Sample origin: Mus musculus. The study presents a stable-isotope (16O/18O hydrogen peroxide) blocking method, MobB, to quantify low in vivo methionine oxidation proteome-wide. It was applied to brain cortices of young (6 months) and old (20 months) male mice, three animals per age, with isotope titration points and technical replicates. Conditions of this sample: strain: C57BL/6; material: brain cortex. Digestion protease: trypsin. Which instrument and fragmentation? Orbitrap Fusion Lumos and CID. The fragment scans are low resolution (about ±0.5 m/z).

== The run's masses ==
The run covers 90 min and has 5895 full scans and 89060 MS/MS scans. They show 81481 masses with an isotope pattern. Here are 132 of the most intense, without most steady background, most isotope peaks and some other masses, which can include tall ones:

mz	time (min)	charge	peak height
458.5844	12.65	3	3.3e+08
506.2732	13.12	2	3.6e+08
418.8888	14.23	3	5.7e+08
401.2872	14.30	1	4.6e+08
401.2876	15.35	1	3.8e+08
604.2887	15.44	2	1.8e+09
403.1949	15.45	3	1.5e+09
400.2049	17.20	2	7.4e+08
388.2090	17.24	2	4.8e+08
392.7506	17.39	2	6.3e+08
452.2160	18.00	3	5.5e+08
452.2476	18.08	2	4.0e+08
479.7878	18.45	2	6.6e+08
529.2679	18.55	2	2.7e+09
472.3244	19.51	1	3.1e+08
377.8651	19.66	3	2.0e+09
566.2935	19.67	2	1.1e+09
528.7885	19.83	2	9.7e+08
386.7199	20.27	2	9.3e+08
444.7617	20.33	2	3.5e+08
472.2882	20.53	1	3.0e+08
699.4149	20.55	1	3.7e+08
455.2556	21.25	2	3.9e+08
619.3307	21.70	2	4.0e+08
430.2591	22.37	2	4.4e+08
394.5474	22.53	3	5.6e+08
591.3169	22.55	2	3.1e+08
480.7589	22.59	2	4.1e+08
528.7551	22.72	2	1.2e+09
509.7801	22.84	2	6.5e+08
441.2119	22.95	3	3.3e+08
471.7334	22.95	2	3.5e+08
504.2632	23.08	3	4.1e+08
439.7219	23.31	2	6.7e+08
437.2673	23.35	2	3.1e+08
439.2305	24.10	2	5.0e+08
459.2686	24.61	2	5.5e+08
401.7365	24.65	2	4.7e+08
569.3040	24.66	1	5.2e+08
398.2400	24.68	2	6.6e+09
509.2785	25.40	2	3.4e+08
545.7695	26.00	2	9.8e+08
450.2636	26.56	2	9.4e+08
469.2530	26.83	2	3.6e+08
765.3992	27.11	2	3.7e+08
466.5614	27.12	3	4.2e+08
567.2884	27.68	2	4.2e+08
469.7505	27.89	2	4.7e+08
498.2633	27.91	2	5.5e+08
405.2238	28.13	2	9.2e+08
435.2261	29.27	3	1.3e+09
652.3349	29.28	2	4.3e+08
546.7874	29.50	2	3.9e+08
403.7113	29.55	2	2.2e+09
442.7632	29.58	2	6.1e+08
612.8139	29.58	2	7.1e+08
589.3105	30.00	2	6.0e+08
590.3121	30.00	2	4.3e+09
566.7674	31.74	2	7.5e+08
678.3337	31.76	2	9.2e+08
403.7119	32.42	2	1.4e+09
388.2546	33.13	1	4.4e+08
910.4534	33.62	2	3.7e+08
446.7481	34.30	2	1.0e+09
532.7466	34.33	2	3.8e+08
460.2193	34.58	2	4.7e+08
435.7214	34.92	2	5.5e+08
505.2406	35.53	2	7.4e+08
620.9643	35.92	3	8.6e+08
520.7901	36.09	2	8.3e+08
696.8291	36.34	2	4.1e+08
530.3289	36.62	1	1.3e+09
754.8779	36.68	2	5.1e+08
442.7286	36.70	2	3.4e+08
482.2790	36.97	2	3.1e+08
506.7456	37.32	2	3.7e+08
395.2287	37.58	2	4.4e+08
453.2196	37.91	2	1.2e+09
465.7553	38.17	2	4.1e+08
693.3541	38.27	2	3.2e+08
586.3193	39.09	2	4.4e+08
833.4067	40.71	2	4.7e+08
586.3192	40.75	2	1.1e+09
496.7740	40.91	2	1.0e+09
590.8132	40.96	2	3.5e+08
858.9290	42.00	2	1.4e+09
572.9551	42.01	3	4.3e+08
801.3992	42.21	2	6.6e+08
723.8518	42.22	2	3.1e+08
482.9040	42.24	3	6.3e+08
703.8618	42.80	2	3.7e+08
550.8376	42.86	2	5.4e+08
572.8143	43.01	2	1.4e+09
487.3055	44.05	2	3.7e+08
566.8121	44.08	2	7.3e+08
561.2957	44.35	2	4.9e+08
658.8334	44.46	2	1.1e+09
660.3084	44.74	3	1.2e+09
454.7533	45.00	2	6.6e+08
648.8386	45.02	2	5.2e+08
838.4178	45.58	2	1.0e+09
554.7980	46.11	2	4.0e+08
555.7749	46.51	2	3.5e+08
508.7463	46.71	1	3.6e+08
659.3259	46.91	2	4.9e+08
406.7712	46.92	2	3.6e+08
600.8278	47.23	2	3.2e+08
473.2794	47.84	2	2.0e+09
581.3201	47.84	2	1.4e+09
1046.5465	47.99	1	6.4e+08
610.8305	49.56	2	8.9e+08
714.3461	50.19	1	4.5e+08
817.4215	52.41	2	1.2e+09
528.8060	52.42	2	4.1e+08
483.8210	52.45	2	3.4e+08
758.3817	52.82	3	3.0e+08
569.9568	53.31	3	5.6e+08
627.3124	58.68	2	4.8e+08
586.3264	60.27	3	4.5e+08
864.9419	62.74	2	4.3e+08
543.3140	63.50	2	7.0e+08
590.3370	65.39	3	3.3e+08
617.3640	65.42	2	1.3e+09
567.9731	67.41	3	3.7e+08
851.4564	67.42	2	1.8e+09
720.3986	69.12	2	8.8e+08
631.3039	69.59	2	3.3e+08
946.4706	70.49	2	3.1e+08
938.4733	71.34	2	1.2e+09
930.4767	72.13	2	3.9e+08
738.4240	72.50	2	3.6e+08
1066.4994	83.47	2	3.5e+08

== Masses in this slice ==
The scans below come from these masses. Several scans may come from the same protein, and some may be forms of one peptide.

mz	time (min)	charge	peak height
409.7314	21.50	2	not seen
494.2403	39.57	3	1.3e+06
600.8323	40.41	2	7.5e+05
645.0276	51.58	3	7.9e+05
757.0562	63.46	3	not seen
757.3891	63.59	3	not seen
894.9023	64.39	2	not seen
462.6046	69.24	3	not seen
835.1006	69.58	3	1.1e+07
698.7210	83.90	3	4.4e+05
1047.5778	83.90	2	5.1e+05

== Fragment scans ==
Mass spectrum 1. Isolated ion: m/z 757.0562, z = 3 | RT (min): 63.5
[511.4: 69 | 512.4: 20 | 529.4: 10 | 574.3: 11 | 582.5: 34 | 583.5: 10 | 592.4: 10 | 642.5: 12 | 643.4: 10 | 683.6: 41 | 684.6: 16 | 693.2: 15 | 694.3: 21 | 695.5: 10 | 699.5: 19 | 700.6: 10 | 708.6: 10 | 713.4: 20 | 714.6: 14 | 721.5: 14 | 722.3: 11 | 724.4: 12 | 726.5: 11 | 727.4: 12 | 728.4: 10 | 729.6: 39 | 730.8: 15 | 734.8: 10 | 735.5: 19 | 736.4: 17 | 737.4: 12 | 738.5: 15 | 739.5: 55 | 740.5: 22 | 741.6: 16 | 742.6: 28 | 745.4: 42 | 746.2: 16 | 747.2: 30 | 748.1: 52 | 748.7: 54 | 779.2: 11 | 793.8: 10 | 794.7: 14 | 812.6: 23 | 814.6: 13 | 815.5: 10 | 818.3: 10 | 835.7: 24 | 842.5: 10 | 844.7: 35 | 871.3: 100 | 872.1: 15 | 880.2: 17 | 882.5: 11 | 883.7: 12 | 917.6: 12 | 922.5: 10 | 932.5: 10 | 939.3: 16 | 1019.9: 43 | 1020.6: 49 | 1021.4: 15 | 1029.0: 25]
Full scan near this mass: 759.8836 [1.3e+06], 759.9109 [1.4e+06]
Proposed sequence: NVTLTLAEEASQEAETAPLGPK
Est. probability: 0.90
From: Amyloid beta precursor protein binding family B member 1 (Apbb1, Q9QXJ1)
Fragment matches:
511.4 → y5
512.4 → y5 isotope
529.4 → b5
582.5 → y6
583.5 → y6 isotope
642.5 → b6
683.6 → y7
684.6 → y7 isotope
713.4 → b7
729.6 → b14^2
779.2 → y15^2
812.6 → y8
814.6 → y16^2 or a8
842.5 → b8
844.7 → b16^2
871.3 → y17^2
880.2 → b17^2
883.7 → y9
1029.0 → y20^2

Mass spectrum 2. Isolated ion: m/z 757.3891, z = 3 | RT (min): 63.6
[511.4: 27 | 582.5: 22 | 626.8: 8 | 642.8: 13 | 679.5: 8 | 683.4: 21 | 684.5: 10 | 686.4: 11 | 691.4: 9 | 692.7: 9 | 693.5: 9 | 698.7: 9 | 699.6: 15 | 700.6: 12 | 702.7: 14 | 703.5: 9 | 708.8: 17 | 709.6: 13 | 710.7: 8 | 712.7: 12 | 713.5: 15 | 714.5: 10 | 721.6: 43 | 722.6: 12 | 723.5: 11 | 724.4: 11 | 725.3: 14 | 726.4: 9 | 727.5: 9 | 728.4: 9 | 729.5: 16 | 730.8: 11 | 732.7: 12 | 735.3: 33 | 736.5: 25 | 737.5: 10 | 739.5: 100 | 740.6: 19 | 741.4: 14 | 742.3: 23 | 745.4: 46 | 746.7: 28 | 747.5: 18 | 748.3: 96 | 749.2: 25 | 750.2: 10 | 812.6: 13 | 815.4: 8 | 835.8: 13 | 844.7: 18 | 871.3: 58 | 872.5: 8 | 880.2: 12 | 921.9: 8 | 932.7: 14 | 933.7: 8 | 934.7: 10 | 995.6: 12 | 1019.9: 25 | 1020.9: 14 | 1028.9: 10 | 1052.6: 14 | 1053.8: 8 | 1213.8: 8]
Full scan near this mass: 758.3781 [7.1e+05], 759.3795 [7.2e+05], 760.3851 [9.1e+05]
Proposed sequence: NVTLTLAEEASQEAETAPLGPK selected as M+1
Est. probability: 0.90
From: Amyloid beta precursor protein binding family B member 1 (Apbb1, Q9QXJ1)
Fragment matches:
511.4 → y5
582.5 → y6
683.4 → y7
684.5 → y7 isotope
713.5 → b7
729.5 → b14^2
812.6 → y8
844.7 → b16^2
871.3 → y17^2
880.2 → b17^2
921.9 → y18^2
995.6 → y10-NH3
1028.9 → y20^2

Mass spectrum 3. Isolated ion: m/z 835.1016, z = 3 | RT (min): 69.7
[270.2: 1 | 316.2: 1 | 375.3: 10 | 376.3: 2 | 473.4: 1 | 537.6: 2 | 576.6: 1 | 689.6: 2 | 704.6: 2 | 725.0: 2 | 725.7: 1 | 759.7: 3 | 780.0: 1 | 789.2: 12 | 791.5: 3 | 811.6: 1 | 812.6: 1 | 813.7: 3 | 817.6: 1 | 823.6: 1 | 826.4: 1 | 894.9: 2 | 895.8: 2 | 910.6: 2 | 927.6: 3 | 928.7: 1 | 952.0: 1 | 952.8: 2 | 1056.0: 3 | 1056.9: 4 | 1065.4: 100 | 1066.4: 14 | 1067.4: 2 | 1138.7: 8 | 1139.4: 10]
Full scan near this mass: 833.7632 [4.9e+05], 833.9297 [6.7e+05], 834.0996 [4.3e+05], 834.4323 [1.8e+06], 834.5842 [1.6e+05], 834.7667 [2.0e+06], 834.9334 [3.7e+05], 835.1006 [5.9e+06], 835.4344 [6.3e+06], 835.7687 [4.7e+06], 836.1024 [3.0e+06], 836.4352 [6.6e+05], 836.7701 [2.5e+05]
Proposed sequence: QAASGLVGQENAREAC[+47.9847]GVIVELIK
Est. probability: 0.35
From: RuvB-like 1 (Ruvbl1, P60122), if the peptide is right
Fragment matches:
689.6 → y12^2
813.7 → y7
910.6 → y16^2
1056.9 → b21-H2O^2

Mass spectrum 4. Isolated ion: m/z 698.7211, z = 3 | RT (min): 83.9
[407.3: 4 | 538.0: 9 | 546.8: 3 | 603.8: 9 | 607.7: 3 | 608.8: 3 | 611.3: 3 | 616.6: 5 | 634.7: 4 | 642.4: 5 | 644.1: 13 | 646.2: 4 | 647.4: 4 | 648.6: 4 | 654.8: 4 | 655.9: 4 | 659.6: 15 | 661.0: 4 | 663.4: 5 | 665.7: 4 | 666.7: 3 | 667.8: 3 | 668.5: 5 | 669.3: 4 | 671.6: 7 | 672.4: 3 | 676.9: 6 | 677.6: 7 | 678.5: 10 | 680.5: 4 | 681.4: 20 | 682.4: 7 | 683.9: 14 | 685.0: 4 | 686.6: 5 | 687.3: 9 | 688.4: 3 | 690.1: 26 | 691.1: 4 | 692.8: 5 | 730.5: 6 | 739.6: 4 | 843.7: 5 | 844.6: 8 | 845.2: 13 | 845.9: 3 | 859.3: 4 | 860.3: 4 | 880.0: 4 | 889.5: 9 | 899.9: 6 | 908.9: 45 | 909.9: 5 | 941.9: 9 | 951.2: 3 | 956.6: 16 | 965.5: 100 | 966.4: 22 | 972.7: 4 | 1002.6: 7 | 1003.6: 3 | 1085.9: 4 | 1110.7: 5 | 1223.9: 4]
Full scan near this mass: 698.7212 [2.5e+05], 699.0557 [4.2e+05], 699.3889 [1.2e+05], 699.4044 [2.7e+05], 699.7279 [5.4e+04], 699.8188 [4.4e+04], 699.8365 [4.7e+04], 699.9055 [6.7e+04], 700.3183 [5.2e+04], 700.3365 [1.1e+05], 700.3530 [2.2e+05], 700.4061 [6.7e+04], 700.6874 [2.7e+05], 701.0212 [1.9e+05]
Proposed sequence: LVAPLLATVTILDDDHAGIF
Est. probability: 0.99
From: Sodium/calcium exchanger 2 (Slc8a2, Q8K596)
Fragment matches:
407.3 → y4
538.0 → b11-H2O^2
603.8 → b12^2
607.7 → b6
659.6 → y6
678.5 → b7
844.6 → b16^2
889.5 → y8
908.9 → b18^2
941.9 → y18^2
965.5 → b19^2
1002.6 → y9
1003.6 → y9 isotope

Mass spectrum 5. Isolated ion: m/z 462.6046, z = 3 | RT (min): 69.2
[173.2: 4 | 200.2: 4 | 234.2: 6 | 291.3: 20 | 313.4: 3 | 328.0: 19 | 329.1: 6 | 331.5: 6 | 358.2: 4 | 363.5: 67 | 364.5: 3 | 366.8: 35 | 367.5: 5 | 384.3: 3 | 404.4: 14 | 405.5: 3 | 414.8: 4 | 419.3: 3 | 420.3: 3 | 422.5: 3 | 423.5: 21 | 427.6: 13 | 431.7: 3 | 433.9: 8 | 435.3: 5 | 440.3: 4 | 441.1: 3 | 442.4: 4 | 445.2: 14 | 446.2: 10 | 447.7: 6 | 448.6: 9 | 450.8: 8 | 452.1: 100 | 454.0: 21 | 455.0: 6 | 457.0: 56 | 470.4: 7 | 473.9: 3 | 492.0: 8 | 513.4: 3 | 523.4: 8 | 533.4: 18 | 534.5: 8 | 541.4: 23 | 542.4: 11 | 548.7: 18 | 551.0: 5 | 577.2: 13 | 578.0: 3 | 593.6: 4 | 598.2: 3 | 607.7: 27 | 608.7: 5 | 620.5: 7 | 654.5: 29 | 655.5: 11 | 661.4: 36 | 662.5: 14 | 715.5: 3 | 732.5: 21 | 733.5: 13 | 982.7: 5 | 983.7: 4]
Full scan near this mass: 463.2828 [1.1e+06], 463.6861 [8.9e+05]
Proposed sequence: TALALAIAQELGSK
Est. probability: 0.99
From: RuvB-like 1 (Ruvbl1, P60122)
Fragment matches:
173.2 → b2
234.2 → y2
291.3 → y3
328.0 → b7^2
363.5 → b8^2
366.8 → y7^2
404.4 → y4
405.5 → y4 isotope
423.5 → y8^2
427.6 → b9^2
442.4 → a5
457.0 → precursor-H2O^3
470.4 → b5
492.0 → b10^2
513.4 → a6
523.4 → b6-H2O
533.4 → y5
534.5 → y5 isotope
541.4 → b6
542.4 → b6 isotope
548.7 → b11^2
551.0 → y11^2
577.2 → b12^2
607.7 → y12^2
620.5 → b13^2
654.5 → b7
655.5 → b7 isotope
661.4 → y6
662.5 → y6 isotope
732.5 → y7
733.5 → y7 isotope
982.7 → b10

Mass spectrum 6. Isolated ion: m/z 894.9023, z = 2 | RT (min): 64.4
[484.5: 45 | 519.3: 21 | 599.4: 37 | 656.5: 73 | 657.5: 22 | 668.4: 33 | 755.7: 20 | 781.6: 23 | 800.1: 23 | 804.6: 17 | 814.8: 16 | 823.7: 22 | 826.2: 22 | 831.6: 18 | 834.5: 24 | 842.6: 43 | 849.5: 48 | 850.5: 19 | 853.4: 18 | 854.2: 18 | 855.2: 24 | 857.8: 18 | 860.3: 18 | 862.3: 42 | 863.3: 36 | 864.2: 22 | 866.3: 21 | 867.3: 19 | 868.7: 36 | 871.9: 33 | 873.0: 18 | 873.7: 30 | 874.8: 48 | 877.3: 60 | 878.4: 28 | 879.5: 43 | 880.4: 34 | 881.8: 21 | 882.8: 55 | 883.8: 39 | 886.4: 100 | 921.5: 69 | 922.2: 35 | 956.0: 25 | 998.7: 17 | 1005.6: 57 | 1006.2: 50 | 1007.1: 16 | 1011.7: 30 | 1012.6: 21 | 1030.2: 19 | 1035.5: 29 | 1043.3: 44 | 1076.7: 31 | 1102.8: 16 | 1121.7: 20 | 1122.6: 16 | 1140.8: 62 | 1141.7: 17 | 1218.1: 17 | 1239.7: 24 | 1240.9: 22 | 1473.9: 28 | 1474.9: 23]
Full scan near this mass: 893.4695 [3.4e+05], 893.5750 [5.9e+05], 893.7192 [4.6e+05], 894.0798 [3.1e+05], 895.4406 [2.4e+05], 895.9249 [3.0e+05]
Proposed sequence: no confident match

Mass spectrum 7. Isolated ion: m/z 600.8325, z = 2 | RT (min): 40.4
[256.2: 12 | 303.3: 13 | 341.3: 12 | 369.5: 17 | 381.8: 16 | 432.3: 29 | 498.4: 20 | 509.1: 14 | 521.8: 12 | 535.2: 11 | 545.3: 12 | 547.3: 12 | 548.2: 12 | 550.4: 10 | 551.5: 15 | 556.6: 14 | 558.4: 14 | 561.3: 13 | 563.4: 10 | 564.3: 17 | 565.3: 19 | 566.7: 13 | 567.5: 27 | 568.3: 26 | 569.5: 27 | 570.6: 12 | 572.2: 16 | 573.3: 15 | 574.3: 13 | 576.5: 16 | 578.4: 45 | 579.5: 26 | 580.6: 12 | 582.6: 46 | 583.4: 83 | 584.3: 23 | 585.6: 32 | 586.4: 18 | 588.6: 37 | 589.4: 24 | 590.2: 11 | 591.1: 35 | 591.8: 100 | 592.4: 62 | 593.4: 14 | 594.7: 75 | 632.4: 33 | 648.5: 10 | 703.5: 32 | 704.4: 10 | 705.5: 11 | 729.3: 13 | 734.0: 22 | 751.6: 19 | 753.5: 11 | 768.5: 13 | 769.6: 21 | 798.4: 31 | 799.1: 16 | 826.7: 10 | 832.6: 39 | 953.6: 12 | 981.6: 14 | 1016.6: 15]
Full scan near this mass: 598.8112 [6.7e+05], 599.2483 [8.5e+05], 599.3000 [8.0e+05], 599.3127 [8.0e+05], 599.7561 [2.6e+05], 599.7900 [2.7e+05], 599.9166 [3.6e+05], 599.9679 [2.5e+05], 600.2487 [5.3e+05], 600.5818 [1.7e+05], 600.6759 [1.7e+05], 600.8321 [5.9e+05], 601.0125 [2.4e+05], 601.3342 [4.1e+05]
Proposed sequence: LAALEASIEQR
Est. probability: 0.99
From: Serine/threonine-protein kinase SMG1 (Smg1, Q8BKX6)
Fragment matches:
256.2 → b3
303.3 → y2
341.3 → a4
369.5 → b4
432.3 → y3
498.4 → b5
509.1 → y9^2
545.3 → y4
551.5 → b6-H2O
569.5 → b6
570.6 → b6 isotope
591.8 → precursor-H2O^2
632.4 → y5
703.5 → y6
704.4 → y6 isotope
751.6 → b8-H2O
769.6 → b8
832.6 → y7
1016.6 → y9

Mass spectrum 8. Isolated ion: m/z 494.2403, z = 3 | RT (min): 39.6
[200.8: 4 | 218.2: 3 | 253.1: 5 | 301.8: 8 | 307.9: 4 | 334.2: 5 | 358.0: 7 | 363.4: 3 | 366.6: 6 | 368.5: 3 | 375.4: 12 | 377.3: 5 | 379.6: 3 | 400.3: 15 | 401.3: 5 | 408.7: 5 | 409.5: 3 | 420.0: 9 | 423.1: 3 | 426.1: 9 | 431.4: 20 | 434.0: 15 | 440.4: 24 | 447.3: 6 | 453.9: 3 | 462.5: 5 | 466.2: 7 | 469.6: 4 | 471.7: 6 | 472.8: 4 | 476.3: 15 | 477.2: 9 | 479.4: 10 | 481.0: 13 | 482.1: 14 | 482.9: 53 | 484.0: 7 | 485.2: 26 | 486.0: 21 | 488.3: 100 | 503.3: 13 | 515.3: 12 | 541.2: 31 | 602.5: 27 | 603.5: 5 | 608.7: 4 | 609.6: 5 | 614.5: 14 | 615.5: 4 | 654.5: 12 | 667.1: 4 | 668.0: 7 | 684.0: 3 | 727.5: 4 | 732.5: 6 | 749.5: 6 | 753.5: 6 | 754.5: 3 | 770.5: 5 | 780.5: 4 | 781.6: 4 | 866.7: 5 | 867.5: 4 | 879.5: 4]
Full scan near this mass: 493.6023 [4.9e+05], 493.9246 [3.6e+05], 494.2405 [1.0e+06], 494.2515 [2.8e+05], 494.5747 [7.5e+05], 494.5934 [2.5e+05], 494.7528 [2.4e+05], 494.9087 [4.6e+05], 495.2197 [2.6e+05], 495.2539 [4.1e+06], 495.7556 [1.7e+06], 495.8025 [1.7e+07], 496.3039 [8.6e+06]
Proposed sequence: QHSYDTFVDLQK
Est. probability: 0.99
From: Glutamate receptor ionotropic, NMDA 2B (Grin2b, Q01097)
Fragment matches:
375.4 → y6^2
426.1 → y7^2
431.4 → b7-H2O^2
440.4 → b7^2
481.0 → b8-H2O^2
482.9 → y8^2
485.2 → y4-H2O
488.3 → precursor-H2O^3
503.3 → y4
602.5 → y5
603.5 → y5 isotope
749.5 → y6

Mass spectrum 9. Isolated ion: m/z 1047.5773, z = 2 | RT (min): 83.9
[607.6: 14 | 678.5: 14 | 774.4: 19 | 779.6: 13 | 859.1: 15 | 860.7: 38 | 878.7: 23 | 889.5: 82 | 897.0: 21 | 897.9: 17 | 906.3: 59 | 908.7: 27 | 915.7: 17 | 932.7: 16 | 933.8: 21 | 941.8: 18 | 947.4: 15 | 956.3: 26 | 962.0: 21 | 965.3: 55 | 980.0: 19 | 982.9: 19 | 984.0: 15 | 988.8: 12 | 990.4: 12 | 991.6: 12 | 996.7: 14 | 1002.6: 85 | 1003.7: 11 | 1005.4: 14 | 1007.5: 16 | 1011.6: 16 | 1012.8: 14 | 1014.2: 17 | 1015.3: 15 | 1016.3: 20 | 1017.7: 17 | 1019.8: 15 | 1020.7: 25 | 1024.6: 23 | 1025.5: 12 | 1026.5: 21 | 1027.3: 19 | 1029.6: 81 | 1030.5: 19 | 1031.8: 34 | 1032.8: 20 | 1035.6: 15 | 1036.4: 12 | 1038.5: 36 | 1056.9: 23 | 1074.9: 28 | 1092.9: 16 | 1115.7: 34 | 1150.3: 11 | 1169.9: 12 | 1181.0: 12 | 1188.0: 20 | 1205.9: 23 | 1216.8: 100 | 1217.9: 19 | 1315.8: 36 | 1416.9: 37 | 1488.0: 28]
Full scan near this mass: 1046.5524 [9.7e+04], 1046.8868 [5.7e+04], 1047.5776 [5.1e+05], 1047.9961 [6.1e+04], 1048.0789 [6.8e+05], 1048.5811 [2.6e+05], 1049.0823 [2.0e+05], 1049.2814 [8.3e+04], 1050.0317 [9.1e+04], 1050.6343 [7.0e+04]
The same neutral mass as scan 4, in a different charge state and at about the same time. Shared peaks include that scan's b6, b7, b19^2, y8, y9 and y18^2.
Proposed sequence: LVAPLLATVTILDDDHAGIF
Est. probability: 0.99
From: Sodium/calcium exchanger 2 (Slc8a2, Q8K596)
Fragment matches:
607.6 → b6
678.5 → b7
774.4 → y7
779.6 → b8
860.7 → b9-H2O
878.7 → b9
889.5 → y8
906.3 → y17^2
941.8 → y18^2
965.3 → b19^2
1002.6 → y9
1003.7 → y9 isotope
1038.5 → precursor-H2O^2
1074.9 → b11-H2O
1092.9 → b11
1115.7 → y10
1188.0 → b12-H2O
1205.9 → b12
1216.8 → y11
1217.9 → y11 isotope
1315.8 → y12
1416.9 → y13
1488.0 → y14

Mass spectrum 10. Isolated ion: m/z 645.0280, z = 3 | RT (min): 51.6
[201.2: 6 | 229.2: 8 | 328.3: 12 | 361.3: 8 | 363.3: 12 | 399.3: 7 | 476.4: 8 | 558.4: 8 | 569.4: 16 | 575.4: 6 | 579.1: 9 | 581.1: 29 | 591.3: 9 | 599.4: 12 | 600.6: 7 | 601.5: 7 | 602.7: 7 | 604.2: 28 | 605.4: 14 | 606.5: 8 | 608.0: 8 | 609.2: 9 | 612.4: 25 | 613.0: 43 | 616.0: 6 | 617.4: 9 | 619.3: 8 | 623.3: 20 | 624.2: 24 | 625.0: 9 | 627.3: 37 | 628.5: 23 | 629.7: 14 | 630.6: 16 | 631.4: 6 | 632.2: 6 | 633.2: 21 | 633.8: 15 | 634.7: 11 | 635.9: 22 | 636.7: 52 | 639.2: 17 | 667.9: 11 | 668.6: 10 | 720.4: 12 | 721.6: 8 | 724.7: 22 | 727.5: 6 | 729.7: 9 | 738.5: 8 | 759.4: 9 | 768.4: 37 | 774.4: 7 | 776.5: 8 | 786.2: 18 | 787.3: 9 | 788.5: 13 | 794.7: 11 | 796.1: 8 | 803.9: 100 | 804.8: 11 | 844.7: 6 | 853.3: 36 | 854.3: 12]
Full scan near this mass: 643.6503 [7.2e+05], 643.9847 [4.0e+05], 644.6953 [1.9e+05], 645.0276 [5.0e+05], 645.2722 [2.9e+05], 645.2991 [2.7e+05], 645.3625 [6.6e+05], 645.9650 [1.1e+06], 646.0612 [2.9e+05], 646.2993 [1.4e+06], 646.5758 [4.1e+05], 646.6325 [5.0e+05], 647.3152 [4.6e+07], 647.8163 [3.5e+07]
Proposed sequence: DLVASLKPGTQVM(+15.99)VLSTR selected as M+2
Est. probability: 0.90
Competing matches: DLVASLKP(+15.99)GTQVMVLSTR selected as M+2, 0.05
Localization is not certain.
From: Sec1 family domain-containing protein 2 (Scfd2, Q8BTY8)
Fragment matches, taking the likeliest candidate:
201.2 → a2
229.2 → b2
328.3 → b3
363.3 → y3
399.3 → b4
476.4 → y4
575.4 → y5
599.4 → b6
727.5 → b7

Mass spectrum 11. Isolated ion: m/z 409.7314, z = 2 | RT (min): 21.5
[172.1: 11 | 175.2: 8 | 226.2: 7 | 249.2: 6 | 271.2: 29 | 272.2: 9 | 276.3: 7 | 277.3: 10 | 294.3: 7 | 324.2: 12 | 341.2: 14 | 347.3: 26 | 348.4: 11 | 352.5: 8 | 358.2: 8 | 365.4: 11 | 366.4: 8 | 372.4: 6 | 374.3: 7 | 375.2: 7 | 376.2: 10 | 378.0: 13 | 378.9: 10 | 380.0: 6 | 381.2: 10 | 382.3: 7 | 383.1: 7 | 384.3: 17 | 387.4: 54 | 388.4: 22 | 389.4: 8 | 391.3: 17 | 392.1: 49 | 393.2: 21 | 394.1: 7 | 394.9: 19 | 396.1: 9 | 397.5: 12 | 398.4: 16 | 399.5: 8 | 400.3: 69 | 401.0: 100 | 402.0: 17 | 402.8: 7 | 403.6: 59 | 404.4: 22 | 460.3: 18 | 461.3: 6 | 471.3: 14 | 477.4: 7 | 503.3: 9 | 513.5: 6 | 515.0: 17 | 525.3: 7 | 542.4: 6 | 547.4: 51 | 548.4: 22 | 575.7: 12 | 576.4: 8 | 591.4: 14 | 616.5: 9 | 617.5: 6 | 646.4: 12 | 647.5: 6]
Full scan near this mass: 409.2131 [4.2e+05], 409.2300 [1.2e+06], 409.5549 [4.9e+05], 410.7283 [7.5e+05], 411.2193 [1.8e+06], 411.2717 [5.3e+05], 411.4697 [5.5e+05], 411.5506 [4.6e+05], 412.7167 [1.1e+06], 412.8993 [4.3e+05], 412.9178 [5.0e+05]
Proposed sequence: GNVSLATR selected as M+1
Est. probability: 0.99
From: Serine/threonine-protein kinase SMG1 (Smg1, Q8BKX6)
Fragment matches:
172.1 → b2
175.2 → y1
271.2 → b3
276.3 → y2
341.2 → b4-NH3
347.3 → y3
358.2 → b4
400.3 → precursor-H2O^2
460.3 → y4
461.3 → y4 isotope
471.3 → b5
525.3 → b6-NH3
542.4 → b6
547.4 → y5
548.4 → y5 isotope
646.4 → y6
647.5 → y6 isotope

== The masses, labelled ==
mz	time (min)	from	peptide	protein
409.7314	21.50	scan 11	GNVSLATR selected as M+1	Smg1
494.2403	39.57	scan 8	QHSYDTFVDLQK	Grin2b
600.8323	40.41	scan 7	LAALEASIEQR	Smg1
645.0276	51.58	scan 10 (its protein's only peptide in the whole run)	DLVASLKPGTQVM(+15.99)VLSTR selected as M+2 (site uncertain)	Scfd2 (rests on one peptide)
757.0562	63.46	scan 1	NVTLTLAEEASQEAETAPLGPK	Apbb1
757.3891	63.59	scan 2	NVTLTLAEEASQEAETAPLGPK selected as M+1	Apbb1
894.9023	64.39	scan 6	no label	-
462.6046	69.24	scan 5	TALALAIAQELGSK	Ruvbl1
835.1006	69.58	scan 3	QAASGLVGQENAREAC[+47.9847]GVIVELIK (only a guess)	Ruvbl1, if the peptide is right
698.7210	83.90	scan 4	LVAPLLATVTILDDDHAGIF	Slc8a2
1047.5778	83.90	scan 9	LVAPLLATVTILDDDHAGIF	Slc8a2

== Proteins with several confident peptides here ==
- Scans 7 and 11: 2 peptides of Serine/threonine-protein kinase SMG1 (Smg1, Q8BKX6). These scans cover residues 1434-1441 and 3247-3257 of its 3658 residues.